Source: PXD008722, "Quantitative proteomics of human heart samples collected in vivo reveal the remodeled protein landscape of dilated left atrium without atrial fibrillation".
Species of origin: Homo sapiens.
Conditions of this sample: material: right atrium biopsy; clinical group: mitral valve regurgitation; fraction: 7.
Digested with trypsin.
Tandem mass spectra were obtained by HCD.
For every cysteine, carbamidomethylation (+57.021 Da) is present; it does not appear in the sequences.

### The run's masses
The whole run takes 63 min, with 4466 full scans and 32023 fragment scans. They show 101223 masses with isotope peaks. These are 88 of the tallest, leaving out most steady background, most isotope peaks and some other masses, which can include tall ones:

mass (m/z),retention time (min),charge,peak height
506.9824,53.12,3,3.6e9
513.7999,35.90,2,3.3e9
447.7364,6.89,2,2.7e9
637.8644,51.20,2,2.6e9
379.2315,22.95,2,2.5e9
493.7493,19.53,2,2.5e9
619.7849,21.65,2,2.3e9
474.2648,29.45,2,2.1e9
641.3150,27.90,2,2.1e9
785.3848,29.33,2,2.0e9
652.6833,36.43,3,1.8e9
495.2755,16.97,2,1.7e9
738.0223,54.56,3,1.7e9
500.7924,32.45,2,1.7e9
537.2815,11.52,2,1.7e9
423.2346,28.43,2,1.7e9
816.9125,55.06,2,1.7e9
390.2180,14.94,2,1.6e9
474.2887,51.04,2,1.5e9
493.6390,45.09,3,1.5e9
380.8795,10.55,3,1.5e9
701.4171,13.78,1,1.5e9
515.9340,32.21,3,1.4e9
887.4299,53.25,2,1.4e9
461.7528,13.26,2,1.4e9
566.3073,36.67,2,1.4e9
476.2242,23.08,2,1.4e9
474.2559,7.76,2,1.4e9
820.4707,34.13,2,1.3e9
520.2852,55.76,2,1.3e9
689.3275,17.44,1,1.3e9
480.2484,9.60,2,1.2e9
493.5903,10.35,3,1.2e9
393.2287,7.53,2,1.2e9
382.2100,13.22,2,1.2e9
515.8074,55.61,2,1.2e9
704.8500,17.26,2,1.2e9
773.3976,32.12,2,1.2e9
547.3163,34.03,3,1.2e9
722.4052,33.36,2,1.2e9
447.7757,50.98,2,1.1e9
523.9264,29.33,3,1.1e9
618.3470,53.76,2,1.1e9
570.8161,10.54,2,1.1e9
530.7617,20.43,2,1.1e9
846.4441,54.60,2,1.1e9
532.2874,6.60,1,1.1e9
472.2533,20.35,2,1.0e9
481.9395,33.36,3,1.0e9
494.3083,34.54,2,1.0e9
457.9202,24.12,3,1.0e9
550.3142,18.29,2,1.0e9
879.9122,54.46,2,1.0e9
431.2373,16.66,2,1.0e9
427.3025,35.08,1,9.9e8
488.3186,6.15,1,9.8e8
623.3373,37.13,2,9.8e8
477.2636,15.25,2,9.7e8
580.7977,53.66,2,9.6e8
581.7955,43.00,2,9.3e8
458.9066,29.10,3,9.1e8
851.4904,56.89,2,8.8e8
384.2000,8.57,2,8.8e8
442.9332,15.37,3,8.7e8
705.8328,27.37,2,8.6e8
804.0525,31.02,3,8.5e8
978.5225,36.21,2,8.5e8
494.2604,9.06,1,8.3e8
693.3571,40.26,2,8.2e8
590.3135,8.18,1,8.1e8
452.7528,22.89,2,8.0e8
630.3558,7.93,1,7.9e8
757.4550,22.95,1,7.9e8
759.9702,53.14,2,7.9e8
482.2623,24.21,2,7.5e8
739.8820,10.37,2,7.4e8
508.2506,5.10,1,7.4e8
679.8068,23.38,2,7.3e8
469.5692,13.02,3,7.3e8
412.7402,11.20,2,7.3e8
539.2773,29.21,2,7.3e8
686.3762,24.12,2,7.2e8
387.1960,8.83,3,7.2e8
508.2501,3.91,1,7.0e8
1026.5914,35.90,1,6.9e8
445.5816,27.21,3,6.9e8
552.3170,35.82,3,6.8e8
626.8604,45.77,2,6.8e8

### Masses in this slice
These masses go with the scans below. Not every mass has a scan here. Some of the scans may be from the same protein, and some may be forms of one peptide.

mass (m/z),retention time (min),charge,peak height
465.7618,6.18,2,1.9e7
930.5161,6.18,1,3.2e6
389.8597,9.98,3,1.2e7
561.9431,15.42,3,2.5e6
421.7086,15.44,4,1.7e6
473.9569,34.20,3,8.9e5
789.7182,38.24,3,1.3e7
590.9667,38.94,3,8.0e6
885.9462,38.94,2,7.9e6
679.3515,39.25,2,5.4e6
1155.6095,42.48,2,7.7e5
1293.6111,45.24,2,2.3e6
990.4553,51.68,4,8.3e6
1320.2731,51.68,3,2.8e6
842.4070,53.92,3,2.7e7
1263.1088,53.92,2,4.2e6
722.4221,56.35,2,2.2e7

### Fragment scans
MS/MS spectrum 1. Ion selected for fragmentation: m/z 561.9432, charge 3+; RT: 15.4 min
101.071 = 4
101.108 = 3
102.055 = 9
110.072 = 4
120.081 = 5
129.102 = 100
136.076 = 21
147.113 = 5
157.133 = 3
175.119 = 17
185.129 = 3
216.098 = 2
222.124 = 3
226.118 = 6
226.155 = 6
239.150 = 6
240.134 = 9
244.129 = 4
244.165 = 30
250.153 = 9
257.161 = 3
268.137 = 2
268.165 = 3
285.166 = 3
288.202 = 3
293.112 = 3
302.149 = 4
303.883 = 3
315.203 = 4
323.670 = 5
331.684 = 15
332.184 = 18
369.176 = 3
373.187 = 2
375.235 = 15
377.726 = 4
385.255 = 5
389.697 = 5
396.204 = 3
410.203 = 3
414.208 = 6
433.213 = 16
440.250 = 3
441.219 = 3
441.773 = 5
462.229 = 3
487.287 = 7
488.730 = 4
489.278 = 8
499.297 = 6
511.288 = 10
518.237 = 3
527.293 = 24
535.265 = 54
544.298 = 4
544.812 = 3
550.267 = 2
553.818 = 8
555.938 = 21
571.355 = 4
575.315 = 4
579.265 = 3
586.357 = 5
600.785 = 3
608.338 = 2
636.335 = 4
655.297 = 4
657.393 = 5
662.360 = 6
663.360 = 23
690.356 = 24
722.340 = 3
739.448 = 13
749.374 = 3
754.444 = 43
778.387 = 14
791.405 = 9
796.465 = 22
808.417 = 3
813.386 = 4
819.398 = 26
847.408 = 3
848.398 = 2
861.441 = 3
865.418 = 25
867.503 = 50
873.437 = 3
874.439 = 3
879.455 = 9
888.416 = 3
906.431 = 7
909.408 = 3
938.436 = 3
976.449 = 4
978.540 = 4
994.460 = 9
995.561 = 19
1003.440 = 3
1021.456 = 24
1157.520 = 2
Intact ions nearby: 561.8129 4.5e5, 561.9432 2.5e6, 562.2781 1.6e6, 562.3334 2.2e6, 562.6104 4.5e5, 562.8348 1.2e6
Marked peaks: {"y4": 535.265, "b7": 819.398, "y7": 865.418, "b6": 690.356, "b5": 527.293, "b9": 1021.456, "y5": 663.360, "Y immonium": 136.076, "parent-H2O^3+": 555.938, "y5^2+": 332.184, "y1": 175.119, "y7^2+": 433.213, "y3": 375.235, "y6": 778.387, "E immonium": 102.055, "a7": 791.405, "y8": 994.460, "b8": 906.431, "a5": 499.297, "a6": 662.360, "b4": 414.208, "y5-NH3^2+": 323.670, "y6^2+": 389.697, "y8-H2O^2+": 488.730, "a2": 101.071, "y8-H2O": 976.449, "internal DK": 244.129, "b11^2+": 655.297, "y7-H2O": 847.408, "K immonium": 101.108, "internal YE": 293.112, "y2": 288.202, "y9^2+": 579.265, "b9-H2O": 1003.440, "b7^2+": 410.203, "b8-H2O": 888.416, "y4-NH3": 518.237, "b3": 285.166, "y9": 1157.520, "y4^2+": 268.137, "y7-NH3": 848.398}
Potential peptides:
  AGREIYESDKCSIR - 99%
Source protein: Titin (TTN, Q8WZ42)
Likely co-fragmented peptide: KQAGPASVPLR [z=2] - b2 257.161, y3 385.255, y5 571.355, y7 739.448, y8 796.465, y9 867.503, y10 995.561

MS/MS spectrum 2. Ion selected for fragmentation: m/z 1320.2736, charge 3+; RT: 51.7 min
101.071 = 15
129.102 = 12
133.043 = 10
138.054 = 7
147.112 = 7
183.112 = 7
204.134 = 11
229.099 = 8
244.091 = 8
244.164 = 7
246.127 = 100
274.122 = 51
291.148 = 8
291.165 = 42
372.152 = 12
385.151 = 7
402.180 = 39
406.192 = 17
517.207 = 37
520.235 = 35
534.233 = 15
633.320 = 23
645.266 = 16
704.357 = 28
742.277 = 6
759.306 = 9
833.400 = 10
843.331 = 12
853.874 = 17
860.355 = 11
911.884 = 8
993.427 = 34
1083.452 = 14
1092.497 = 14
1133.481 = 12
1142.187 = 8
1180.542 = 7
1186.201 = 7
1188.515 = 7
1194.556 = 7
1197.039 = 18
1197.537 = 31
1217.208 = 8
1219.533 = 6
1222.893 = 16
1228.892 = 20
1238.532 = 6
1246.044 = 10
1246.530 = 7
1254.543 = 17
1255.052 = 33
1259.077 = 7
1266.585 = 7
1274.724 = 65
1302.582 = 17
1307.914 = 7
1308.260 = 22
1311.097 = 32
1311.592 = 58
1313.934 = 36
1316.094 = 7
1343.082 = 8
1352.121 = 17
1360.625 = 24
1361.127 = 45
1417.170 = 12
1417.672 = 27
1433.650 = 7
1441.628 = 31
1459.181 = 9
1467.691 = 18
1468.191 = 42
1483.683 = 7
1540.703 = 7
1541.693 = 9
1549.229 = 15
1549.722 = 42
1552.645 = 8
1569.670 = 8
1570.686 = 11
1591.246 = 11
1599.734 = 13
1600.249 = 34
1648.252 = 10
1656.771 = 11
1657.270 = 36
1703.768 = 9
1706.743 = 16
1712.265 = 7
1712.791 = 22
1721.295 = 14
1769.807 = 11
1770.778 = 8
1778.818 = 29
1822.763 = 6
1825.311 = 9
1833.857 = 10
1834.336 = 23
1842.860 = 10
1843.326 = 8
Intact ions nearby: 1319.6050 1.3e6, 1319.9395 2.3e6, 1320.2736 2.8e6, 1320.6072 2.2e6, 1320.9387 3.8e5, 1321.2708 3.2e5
Marked peaks: {"a2": 246.127, "y23^2+ isotope": 1311.592, "b2": 274.122, "y24^2+ isotope": 1361.127, "y26^2+ isotope": 1468.191, "y3": 291.165, "y27^2+ isotope": 1549.722, "b3": 402.180, "b4": 517.207, "parent-NH3^3+": 1313.934, "y29^2+ isotope": 1657.270, "y5": 520.235, "y28^2+ isotope": 1600.249, "y9": 993.427, "y22^2+ isotope": 1255.052, "y23^2+": 1311.097, "y13": 1441.628, "y21^2+ isotope": 1197.537, "y7": 704.357, "y25^2+ isotope": 1417.672, "y24^2+": 1360.625, "y6": 633.320, "y26^2+": 1467.691, "y21^2+": 1197.039, "y22^2+": 1254.543, "y4": 406.192, "y15^2+": 853.874, "y23-NH3^2+": 1302.582, "y24-NH3^2+": 1352.121, "y15": 1706.743, "b5": 645.266, "Q immonium": 101.071, "y27^2+": 1549.229, "y19^2+": 1083.452, "y10": 1092.497, "y28^2+": 1599.734, "y25^2+": 1417.170, "y1-H2O": 129.102, "b7-NH3": 843.331, "internal QDQ": 372.152, "y29^2+": 1656.771, "y31-NH3^2+": 1769.807, "b7": 860.355, "y28-NH3^2+": 1591.246, "y14 isotope": 1570.686, "y2": 204.134, "a1": 133.043, "y29-NH3^2+": 1648.252, "y8": 833.400, "y22-NH3^2+": 1246.044, "b6": 759.306, "y26-NH3^2+": 1459.181, "b31-NH3^2+": 1825.311, "internal QD": 244.091, "y14": 1569.670, "y14-NH3": 1552.645, "y21-NH3^2+": 1188.515, "y1": 147.112, "b3-NH3": 385.151, "y27-NH3^2+": 1540.703, "b20^2+": 1194.556, "b10-H2O": 1219.533, "b6-NH3": 742.277, "y11-NH3": 1238.532}
Potential peptides:
  CLQDQNTYTLVIDKVNTEDHQGEYVCEALNDSGK picked at isotope +2 - 90%
  CLQDQNTYTLVIDKVN(deam)TEDHQGEYVCEALNDSGK picked at isotope +1 - 5%
Deamidation and a 13C precursor both add about 1 Da.
Source protein: Titin (TTN, Q8WZ42)

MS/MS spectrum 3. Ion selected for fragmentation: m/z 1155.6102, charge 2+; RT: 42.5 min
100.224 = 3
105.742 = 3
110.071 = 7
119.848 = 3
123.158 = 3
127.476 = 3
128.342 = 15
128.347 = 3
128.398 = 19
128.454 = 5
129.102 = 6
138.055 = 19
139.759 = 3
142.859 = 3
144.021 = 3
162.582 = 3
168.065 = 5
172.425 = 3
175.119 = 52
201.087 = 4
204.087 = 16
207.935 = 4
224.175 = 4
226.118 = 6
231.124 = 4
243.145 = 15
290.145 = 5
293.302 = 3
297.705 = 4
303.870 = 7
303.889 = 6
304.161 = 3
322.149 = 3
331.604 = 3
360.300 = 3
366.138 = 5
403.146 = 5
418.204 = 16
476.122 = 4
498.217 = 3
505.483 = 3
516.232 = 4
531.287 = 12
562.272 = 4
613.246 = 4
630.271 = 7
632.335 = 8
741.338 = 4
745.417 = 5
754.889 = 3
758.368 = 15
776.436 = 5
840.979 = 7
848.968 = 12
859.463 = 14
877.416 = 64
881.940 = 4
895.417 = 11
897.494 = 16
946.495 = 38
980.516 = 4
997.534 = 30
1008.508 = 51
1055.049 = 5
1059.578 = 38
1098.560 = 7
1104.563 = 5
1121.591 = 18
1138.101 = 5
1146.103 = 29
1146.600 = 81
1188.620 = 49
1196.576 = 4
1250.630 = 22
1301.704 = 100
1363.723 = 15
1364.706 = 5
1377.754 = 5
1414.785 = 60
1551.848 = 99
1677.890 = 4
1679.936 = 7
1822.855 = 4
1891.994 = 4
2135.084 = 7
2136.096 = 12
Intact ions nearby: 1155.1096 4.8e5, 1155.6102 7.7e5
Marked peaks: {"y11": 1301.704, "y13": 1551.848, "parent-NH3^2+": 1146.600, "b8-H2O": 877.416, "y12": 1414.785, "y1": 175.119, "b9": 1008.508, "y10": 1188.620, "y9": 1059.578, "y8": 946.495, "y17^2+": 997.534, "parent-H2O^2+": 1146.103, "b11": 1250.630, "b10": 1121.591, "y3": 418.204, "y15^2+": 897.494, "internal NK": 243.145, "b12": 1363.723, "b7": 758.368, "y7": 859.463, "y4": 531.287, "b19 isotope": 2136.096, "b8": 895.417, "y5": 632.335, "y14": 1679.936, "y19^2+": 1098.560, "H immonium": 110.071, "b6": 630.271, "b19": 2135.084, "b10-NH3": 1104.563, "internal SDAE": 403.146, "y18^2+": 1055.049, "y2": 290.145, "y6": 745.417, "y13^2+": 776.436, "b6-NH3": 613.246, "b15": 1677.890, "a9": 980.516, "internal AE": 201.087, "b7-NH3": 741.338, "b5": 516.232, "b17": 1891.994, "b5-H2O": 498.217}
Potential peptides:
  ISDAENKHILELSNLTIQDR picked at isotope +1 - 99%
Source protein: Titin (TTN, Q8WZ42)

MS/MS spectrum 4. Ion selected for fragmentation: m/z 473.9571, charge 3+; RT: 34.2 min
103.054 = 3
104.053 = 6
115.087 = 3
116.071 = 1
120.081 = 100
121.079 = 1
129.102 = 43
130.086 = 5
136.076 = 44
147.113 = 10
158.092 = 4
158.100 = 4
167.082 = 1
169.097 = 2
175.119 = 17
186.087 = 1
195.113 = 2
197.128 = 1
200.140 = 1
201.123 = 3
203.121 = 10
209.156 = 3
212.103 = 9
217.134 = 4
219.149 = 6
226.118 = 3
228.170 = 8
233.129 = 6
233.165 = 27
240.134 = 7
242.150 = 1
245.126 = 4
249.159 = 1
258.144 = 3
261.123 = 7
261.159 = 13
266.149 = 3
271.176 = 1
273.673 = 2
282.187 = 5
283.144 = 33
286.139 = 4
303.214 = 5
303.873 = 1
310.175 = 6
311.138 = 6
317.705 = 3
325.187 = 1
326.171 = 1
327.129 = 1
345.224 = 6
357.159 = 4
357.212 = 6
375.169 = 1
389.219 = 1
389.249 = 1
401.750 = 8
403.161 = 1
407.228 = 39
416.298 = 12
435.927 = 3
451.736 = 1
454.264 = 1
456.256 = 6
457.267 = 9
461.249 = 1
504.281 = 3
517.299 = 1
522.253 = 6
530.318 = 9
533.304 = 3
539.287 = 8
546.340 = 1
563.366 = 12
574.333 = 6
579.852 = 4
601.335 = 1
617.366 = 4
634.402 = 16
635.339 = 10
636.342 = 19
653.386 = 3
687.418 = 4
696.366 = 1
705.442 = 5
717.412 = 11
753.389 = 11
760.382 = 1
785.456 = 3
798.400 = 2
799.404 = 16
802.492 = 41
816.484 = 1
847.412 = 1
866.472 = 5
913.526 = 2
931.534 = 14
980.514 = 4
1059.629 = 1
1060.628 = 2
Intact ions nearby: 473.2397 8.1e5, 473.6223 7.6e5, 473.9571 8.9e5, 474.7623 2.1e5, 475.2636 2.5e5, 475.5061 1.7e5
Marked peaks: {"F immonium": 120.081, "y7": 802.492, "a2": 233.165, "y1": 175.119, "y5": 634.402, "y8": 931.534, "b2": 261.159, "y4": 563.366, "y3": 416.298, "y9^2+": 530.318, "y8-H2O^2+": 457.267, "y7^2+": 401.750, "internal VK": 228.170, "internal PAA": 240.134, "internal VKE": 357.212, "y4^2+": 282.187, "y2": 303.214, "y6": 705.442, "b5": 617.366, "y10^2+": 579.852, "y1-NH3": 158.092, "internal KE": 258.144, "internal FVKE": 504.281, "y11^3+": 435.927, "y11^2+": 653.386, "y5^2+": 317.705, "b7": 785.456, "y4-NH3^2+": 273.673, "y9 isotope": 1060.628, "y8-H2O": 913.526, "internal PA": 169.097, "y9": 1059.629, "internal VKEP": 454.264, "y3-NH3^2+": 200.140, "y4-NH3": 546.340}
Potential peptides:
  LFVKEPAAFLKR picked at isotope +1 - 99%
Source protein: Titin (TTN, Q8WZ42)

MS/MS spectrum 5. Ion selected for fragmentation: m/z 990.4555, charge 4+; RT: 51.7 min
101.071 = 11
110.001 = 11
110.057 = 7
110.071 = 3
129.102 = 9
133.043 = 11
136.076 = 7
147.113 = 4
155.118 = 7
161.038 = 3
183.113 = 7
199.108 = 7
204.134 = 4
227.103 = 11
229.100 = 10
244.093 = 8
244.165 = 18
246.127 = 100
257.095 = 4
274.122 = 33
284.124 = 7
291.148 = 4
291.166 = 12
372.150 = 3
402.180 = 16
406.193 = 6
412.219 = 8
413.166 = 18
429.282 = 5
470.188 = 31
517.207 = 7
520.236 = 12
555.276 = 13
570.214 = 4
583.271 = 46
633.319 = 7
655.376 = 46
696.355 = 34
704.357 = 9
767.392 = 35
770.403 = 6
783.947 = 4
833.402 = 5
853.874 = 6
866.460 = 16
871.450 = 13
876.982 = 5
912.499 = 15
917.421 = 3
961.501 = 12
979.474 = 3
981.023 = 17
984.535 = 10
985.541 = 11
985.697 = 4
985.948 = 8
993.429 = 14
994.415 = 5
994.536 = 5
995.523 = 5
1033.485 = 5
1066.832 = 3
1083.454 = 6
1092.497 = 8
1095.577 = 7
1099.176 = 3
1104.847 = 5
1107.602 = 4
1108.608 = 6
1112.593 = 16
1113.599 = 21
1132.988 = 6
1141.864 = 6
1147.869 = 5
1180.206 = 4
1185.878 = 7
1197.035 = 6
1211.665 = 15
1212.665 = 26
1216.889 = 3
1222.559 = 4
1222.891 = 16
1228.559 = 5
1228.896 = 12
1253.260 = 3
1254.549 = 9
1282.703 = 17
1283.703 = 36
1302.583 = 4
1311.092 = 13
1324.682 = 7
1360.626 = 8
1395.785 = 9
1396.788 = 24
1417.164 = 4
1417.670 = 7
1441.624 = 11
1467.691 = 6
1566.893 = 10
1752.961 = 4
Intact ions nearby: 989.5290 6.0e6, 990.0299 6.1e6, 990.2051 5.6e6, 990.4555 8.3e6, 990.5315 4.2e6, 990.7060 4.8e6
Marked peaks: {"a2": 246.127, "b2": 274.122, "b3": 402.180, "b31^3+": 1222.891, "y9": 993.429, "y23^2+": 1311.092, "y32^3+ isotope": 1228.896, "y3": 291.166, "y5": 520.236, "a1": 133.043, "Q immonium": 101.071, "y13": 1441.624, "y22^2+": 1254.549, "y1-H2O": 129.102, "y7": 704.357, "parent-NH3^4+ isotope": 985.948, "y24^2+": 1360.626, "y10": 1092.497, "y31^3+": 1185.878, "y6": 633.319, "y25^2+ isotope": 1417.670, "b4": 517.207, "Y immonium": 136.076, "y15^2+": 853.874, "y19^2+": 1083.454, "y21^2+": 1197.035, "y20^2+": 1132.988, "y4": 406.193, "y26^2+": 1467.691, "y8": 833.402, "y29^3+": 1104.847, "y32^3+": 1228.559, "y23-NH3^2+": 1302.583, "y1": 147.113, "y2": 204.134, "parent-NH3^4+": 985.697, "y25^2+": 1417.164, "internal QDQ": 372.150, "y28^3+": 1066.832, "H immonium": 110.071}
Potential peptides:
  CLQDQNTYTLVIDKVNTEDHQGEYVCEALNDSGK picked at isotope +2 - 98%
Source protein: Titin (TTN, Q8WZ42)

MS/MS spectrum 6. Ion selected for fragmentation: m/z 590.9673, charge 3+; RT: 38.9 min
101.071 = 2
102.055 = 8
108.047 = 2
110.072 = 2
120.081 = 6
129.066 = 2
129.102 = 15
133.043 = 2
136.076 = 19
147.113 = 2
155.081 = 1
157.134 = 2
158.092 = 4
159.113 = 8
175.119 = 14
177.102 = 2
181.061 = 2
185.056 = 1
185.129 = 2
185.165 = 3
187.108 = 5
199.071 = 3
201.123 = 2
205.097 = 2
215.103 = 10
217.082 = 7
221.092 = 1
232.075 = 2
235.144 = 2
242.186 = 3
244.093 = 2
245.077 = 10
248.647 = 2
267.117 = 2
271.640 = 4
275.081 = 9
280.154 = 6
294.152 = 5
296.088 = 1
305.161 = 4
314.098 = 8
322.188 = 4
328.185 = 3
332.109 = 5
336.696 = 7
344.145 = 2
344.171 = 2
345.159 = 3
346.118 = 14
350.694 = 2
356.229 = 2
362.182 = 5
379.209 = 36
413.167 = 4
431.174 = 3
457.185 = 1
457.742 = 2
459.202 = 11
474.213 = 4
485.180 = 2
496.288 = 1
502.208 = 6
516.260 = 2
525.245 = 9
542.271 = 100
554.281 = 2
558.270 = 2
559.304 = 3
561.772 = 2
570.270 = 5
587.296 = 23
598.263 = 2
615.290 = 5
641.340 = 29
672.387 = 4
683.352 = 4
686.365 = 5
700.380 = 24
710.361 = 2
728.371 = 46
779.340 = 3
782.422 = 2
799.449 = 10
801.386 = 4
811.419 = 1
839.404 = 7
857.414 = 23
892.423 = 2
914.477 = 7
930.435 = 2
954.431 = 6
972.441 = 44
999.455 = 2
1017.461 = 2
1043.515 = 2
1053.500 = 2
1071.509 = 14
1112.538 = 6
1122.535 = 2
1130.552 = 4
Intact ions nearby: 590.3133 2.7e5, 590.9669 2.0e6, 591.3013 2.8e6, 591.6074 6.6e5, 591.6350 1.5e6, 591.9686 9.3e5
Marked peaks: {"y4": 542.271, "y6": 728.371, "y8": 972.441, "y3": 379.209, "y5": 641.340, "b6": 700.380, "b5": 587.296, "y7": 857.414, "Y immonium": 136.076, "y1": 175.119, "y9": 1071.509, "internal NCA": 346.118, "internal NCAI": 459.202, "internal DE": 245.077, "internal VD": 215.103, "b7": 799.449, "y4-NH3": 525.245, "internal NC": 275.081, "internal DES-H2O": 314.098, "internal SV-CO": 159.113, "E immonium": 102.055, "b8": 914.477, "y7-H2O": 839.404, "internal ES": 217.082, "b10-H2O": 1112.538, "y8-H2O": 954.431, "F immonium": 120.081, "internal DES": 332.109, "b5-NH3": 570.270, "y3-NH3": 362.182, "internal SV": 187.108, "b5^2+": 294.152, "y2": 322.188, "a6": 672.387, "internal KNCA": 474.213, "y4^2+": 271.640, "b6-NH3": 683.352, "y2-NH3": 305.161, "b10": 1130.552, "y1-NH3": 158.092, "b2": 242.186, "a5": 559.304, "internal ES-H2O": 199.071, "internal VDES": 431.174, "internal CAI": 345.159, "internal IVD": 328.185, "b9": 1043.515, "internal VDE": 344.145, "y6-H2O": 710.361, "b8^2+": 457.742, "y9-H2O": 1053.500, "internal GF-CO": 177.102, "b7-NH3": 782.422, "internal AI-CO": 157.134, "C(cam) immonium": 133.043, "b3": 356.229, "internal GF": 205.097, "internal AI": 185.129, "b4": 516.260, "b6^2+": 350.694, "internal CA": 232.075, "internal YG": 221.092}
Potential peptides:
  IKNCAIVDESVYGFR - 95%
Source protein: Titin (TTN, Q8WZ42)

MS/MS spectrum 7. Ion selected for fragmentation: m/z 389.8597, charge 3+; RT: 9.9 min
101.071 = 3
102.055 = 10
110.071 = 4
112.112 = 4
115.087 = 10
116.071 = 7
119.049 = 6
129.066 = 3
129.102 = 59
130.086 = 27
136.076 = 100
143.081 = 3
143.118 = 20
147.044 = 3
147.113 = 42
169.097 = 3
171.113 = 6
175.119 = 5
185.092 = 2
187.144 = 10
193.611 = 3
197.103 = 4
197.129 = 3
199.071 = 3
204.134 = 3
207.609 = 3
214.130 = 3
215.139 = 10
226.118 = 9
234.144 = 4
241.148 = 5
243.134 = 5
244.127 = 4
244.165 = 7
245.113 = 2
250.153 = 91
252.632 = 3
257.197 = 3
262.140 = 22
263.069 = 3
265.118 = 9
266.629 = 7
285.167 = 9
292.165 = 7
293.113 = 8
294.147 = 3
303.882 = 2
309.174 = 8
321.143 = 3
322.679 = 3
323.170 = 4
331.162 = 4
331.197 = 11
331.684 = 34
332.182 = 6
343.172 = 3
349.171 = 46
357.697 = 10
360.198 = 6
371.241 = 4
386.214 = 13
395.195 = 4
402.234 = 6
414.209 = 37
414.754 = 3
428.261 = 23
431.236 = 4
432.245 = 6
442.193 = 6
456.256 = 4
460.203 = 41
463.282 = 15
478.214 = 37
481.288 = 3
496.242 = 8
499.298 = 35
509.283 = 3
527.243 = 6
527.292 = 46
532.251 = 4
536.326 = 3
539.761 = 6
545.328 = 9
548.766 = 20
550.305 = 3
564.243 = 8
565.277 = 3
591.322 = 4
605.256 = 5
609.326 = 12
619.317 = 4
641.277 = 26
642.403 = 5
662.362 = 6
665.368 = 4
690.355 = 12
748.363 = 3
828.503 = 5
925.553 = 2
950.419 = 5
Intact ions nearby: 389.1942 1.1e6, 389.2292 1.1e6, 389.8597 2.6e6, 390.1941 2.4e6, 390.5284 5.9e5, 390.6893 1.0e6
Compared with scan 1, the neutral mass is about 516.25 Da lighter. Shared peaks include scan 1's b3, b4, b5 and b6. Shifted by that mass: scan 1's y5 to 147.113 (y1 here), y6 to 262.140 (y2 here), y7 to 349.171 (y3 here), y8 to 478.214 (y4 here), y9 to 641.277 (y5 here).
Marked peaks: {"Y immonium": 136.076, "y1-H2O": 129.102, "b5": 527.292, "y3": 349.171, "y1": 147.113, "y4-H2O": 460.203, "y4": 478.214, "b4": 414.209, "a5": 499.298, "y1-NH3": 130.086, "y5": 641.277, "y2": 262.140, "y9^2+": 548.766, "a4": 386.214, "b6": 690.355, "internal EI-CO": 215.139, "E immonium": 102.055, "internal YE-CO": 265.118, "b3": 285.167, "internal YE": 293.113, "a6": 662.362, "y9-H2O^2+": 539.761, "internal EI": 243.134, "y3-H2O": 331.162, "internal GREI": 456.256, "y2-H2O": 244.127, "y5^2+": 321.143, "b4^2+": 207.609, "a2": 101.071, "internal GRE": 343.172, "b5-H2O": 509.283, "b2": 129.066, "internal GR": 214.130, "y2-NH3": 245.113}
Potential peptides:
  AGREIYESDK - 99%
Source protein: Titin (TTN, Q8WZ42)

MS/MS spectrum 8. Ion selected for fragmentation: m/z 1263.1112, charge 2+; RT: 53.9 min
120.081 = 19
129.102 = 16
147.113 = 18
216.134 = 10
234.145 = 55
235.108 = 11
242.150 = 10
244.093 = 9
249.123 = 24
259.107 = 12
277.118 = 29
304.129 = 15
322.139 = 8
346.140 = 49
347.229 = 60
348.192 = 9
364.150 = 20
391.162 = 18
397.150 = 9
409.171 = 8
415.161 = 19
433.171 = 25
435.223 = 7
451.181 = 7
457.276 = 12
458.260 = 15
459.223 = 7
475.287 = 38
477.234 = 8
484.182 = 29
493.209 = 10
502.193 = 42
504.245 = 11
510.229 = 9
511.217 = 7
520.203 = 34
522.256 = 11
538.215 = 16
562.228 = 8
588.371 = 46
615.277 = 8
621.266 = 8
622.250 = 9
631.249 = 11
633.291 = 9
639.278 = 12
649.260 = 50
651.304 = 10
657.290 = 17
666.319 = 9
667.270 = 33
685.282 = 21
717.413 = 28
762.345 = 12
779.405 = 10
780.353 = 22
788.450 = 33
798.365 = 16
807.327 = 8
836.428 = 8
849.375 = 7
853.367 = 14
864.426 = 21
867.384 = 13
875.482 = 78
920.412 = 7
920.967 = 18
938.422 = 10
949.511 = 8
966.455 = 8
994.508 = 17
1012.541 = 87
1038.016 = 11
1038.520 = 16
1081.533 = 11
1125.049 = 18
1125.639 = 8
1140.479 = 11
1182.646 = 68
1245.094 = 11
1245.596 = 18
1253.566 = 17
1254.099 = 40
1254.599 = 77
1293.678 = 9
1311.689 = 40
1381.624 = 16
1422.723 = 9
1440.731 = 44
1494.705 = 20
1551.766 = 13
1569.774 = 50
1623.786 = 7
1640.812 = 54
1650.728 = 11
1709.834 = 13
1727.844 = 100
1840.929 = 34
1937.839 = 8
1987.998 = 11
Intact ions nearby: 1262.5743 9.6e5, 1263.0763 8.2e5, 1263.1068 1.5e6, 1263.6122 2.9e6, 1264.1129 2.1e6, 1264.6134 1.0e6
Marked peaks: {"y16": 1727.844, "y9": 1012.541, "y8": 875.482, "parent-NH3^2+": 1254.599, "y11": 1182.646, "y3": 347.229, "y2": 234.145, "y15": 1640.812, "y14": 1569.774, "b3-H2O": 346.140, "y5": 588.371, "y13": 1440.731, "y12": 1311.689, "parent-H2O^2+": 1254.099, "y4": 475.287, "b5-H2O": 520.203, "y17": 1840.929, "b6-H2O": 667.270, "y7": 788.450, "b2": 277.118, "y6": 717.413, "b4-H2O": 433.171, "a2": 249.123, "b7-H2O": 780.353, "y16^2+": 864.426, "b6": 685.282, "b3": 364.150, "F immonium": 120.081, "y17^2+": 920.967, "y1": 147.113, "y21^2+": 1125.049, "y18^2+": 994.508, "a6": 657.290, "b7": 798.365, "y1-H2O": 129.102, "b5": 538.215, "y19^2+ isotope": 1038.520, "internal FSS-H2O": 304.129, "y4-NH3": 458.260, "b8-H2O": 867.384, "y16-H2O": 1709.834, "y14-H2O": 1551.766, "y4-H2O": 457.276, "b2-H2O": 259.107, "b15": 1650.728, "y19^2+": 1038.016, "y20^2+": 1081.533, "internal FS": 235.108, "y18": 1987.998, "internal LQ": 242.150, "y2-H2O": 216.134, "b9-H2O": 938.422, "y13-H2O": 1422.723, "internal SFL": 348.192, "y12-H2O": 1293.678, "internal FSS": 322.139, "internal FSSS": 409.171, "b18": 1937.839, "b4": 451.181, "y15-NH3": 1623.786, "internal SSFL": 435.223}
Potential peptides:
  EFSSSFLSAEEEGLHSAELQLSK - 99%
Source protein: Titin (TTN, Q8WZ42)

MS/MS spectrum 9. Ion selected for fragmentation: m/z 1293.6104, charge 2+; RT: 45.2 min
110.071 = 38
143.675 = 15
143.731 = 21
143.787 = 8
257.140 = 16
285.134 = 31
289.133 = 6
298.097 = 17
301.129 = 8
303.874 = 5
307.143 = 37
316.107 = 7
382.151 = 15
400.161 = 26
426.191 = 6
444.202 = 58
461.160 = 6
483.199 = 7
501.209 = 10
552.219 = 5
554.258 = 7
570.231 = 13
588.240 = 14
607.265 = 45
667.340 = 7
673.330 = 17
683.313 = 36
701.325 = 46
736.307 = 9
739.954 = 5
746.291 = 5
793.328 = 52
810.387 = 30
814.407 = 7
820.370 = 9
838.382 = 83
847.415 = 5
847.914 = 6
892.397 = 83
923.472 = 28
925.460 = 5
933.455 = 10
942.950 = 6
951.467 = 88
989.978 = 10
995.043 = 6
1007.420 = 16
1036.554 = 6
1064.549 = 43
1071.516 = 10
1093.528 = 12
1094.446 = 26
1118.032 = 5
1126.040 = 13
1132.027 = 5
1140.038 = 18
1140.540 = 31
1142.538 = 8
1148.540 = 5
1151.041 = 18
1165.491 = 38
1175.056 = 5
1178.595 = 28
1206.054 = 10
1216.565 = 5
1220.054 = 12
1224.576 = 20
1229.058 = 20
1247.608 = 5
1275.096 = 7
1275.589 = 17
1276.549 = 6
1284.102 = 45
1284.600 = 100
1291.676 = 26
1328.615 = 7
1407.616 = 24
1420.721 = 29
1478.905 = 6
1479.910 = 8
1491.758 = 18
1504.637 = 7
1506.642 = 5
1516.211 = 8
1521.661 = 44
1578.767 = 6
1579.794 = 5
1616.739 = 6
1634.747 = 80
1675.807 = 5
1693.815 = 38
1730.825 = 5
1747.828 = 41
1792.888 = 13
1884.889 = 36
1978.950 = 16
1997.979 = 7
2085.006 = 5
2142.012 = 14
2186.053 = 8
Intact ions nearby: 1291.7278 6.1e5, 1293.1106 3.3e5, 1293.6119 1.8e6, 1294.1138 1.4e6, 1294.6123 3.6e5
Marked peaks: {"parent-NH3^2+": 1284.600, "b8": 951.467, "y7": 892.397, "b7": 838.382, "y14": 1634.747, "y3": 444.202, "y6": 793.328, "b6": 701.325, "parent-H2O^2+": 1284.102, "y4": 607.265, "y13": 1521.661, "b9": 1064.549, "y15": 1747.828, "H immonium": 110.071, "b15": 1693.815, "y10": 1165.491, "y2": 307.143, "y16": 1884.889, "b6-H2O": 683.313, "b20^2+ isotope": 1140.540, "b2": 285.134, "a7": 810.387, "b12": 1420.721, "b10": 1178.595, "a8": 923.472, "b3": 400.161, "y9": 1094.446, "b11": 1291.676, "y12": 1407.616, "y21^2+": 1224.576, "b20^2+": 1140.038, "y20^2+": 1151.041, "b13": 1491.758, "a6": 673.330, "internal HC": 298.097, "a2": 257.140, "b18": 1978.950, "y8": 1007.420, "b3-H2O": 382.151, "b19": 2142.012, "b5": 588.240, "b16": 1792.888, "b5-H2O": 570.231, "y19^2+": 1093.528, "b21^2+": 1220.054, "b8-H2O": 933.455, "b18^2+": 989.978, "b4": 501.209, "b19^2+": 1071.516, "b7-H2O": 820.370, "y5": 736.307, "y19": 2186.053, "y20-NH3^2+": 1142.538, "internal YH": 301.129, "y13-NH3": 1504.637, "y17": 1997.979, "b4-H2O": 483.199, "a9": 1036.554, "y3-H2O": 426.191, "y2-H2O": 289.133, "y16^2+": 942.950, "y14-H2O": 1616.739, "b15^2+ isotope": 847.914, "internal YHC": 461.160, "b17^2+": 925.460, "b15^2+": 847.415, "b15-H2O": 1675.807, "y18": 2085.006}
Potential peptides:
  HFDTSLHILNLEASDVGEYHCK picked at isotope +1 - 99%
Source protein: Titin (TTN, Q8WZ42)

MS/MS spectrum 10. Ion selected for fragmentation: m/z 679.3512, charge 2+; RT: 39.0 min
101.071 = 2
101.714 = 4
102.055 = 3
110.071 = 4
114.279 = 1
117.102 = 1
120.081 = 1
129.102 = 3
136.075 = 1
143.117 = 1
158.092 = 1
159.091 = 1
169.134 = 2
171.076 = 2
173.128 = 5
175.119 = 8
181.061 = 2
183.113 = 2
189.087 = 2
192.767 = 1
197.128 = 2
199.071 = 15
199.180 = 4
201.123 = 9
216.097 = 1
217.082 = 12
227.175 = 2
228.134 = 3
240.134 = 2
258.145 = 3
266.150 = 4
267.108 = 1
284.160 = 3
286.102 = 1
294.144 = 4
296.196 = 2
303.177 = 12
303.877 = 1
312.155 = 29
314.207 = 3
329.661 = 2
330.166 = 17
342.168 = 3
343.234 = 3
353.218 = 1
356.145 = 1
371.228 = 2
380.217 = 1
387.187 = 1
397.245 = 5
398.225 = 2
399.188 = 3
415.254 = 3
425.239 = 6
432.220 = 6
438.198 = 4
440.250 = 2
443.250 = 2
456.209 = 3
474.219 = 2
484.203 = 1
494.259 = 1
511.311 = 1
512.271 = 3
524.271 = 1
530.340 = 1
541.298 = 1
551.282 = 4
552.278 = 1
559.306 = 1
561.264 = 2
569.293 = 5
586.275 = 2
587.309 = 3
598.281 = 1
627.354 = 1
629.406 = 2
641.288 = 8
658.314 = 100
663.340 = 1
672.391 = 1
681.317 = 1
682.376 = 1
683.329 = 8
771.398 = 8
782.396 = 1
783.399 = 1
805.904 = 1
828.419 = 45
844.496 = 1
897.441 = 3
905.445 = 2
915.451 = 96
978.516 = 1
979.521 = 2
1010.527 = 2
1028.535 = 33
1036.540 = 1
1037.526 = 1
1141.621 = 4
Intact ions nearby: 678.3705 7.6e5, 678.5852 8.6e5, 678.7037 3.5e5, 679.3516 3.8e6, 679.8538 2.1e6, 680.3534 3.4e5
Marked peaks: {"y5": 658.314, "y8": 915.451, "y7": 828.419, "y9": 1028.535, "b3-H2O": 312.155, "b3": 330.166, "b2-H2O": 199.071, "b2": 217.082, "y2": 303.177, "internal SL": 201.123, "y6": 771.398, "y1": 175.119, "y5-NH3": 641.288, "y3": 432.220, "b4-H2O": 425.239, "b6-H2O": 569.293, "internal SL-CO": 173.128, "internal LL-CO": 199.180, "y10": 1141.621, "b5-H2O": 512.271, "y8-H2O": 897.441, "internal LSG": 258.145, "internal SLL": 314.207, "b6": 587.309, "a1": 102.055, "a4": 415.254, "a2": 189.087, "b4": 443.250, "internal SLL-H2O": 296.196, "internal LL": 227.175, "internal LLSG": 371.228, "internal LSG-H2O": 240.134, "y9-H2O": 1010.527, "y4": 561.264, "internal SL-H2O": 183.113, "Q immonium": 101.071, "a6": 559.306, "internal PEE": 356.145, "internal PEEQ": 484.203, "b7-H2O": 682.376, "y1-NH3": 158.092}
Potential peptides:
  ESLLSGIPEEQR - 99%
Source protein: Titin (TTN, Q8WZ42)

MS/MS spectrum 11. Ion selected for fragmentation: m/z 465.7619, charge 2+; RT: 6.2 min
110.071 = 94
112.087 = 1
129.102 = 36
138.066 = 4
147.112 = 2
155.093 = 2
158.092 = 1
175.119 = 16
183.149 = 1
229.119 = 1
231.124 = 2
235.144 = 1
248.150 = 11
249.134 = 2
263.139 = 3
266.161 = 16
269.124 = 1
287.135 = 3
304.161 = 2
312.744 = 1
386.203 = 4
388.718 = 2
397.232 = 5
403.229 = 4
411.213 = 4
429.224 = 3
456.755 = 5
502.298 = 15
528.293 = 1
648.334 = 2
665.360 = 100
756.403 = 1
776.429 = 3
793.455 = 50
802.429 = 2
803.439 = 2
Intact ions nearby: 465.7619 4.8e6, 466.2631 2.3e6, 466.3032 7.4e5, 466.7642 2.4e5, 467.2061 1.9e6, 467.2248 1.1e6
Marked peaks: {"y5": 665.360, "H immonium": 110.071, "y6": 793.455, "y1": 175.119, "b2": 266.161, "y4": 502.298, "b2-H2O": 248.150, "y6^2+": 397.232, "parent-H2O^2+": 456.755, "y3": 403.229, "b3-H2O": 411.213, "y3-NH3": 386.203, "y2-NH3": 287.135, "internal YV": 263.139, "b3": 429.224, "y6-NH3": 776.429, "y6-NH3^2+": 388.718, "y5-NH3": 648.334, "y2": 304.161, "b2-NH3": 249.134, "y1-NH3": 158.092, "internal VE": 229.119, "internal YV-CO": 235.144, "R-NH3 immonium": 112.087, "b6": 756.403, "b4": 528.293}
Potential peptides:
  HKYVVER - 99%
Source protein: Titin (TTN, Q8WZ42)

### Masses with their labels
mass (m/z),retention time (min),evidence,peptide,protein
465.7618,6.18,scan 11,HKYVVER,TTN
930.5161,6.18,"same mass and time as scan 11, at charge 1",HKYVVER,TTN
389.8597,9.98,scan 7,AGREIYESDK,TTN
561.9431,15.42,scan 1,AGREIYESDKCSIR,TTN
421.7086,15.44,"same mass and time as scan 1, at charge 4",AGREIYESDKCSIR,TTN
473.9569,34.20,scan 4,LFVKEPAAFLKR picked at isotope +1,TTN
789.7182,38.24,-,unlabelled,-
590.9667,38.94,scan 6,IKNCAIVDESVYGFR,TTN
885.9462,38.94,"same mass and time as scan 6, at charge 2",IKNCAIVDESVYGFR,TTN
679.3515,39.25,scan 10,ESLLSGIPEEQR,TTN
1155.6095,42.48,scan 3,ISDAENKHILELSNLTIQDR picked at isotope +1,TTN
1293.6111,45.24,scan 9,HFDTSLHILNLEASDVGEYHCK picked at isotope +1,TTN
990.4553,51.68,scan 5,CLQDQNTYTLVIDKVNTEDHQGEYVCEALNDSGK picked at isotope +2,TTN
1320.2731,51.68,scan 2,CLQDQNTYTLVIDKVNTEDHQGEYVCEALNDSGK picked at isotope +2,TTN
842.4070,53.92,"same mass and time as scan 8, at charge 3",EFSSSFLSAEEEGLHSAELQLSK,TTN
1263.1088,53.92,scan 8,EFSSSFLSAEEEGLHSAELQLSK,TTN
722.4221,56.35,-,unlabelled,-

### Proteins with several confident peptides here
- Scans 1, 2, 3, 4, 5, 6, 7, 8, 9, 10 and 11: 10 peptides of Titin (TTN, Q8WZ42). These scans cover residues 2766-2780, 3194-3200, 3454-3476, 4064-4075, 4335-4368, 4419-4432, 4526-4545, 6907-6918 and 7437-7458 of its 34350 residues.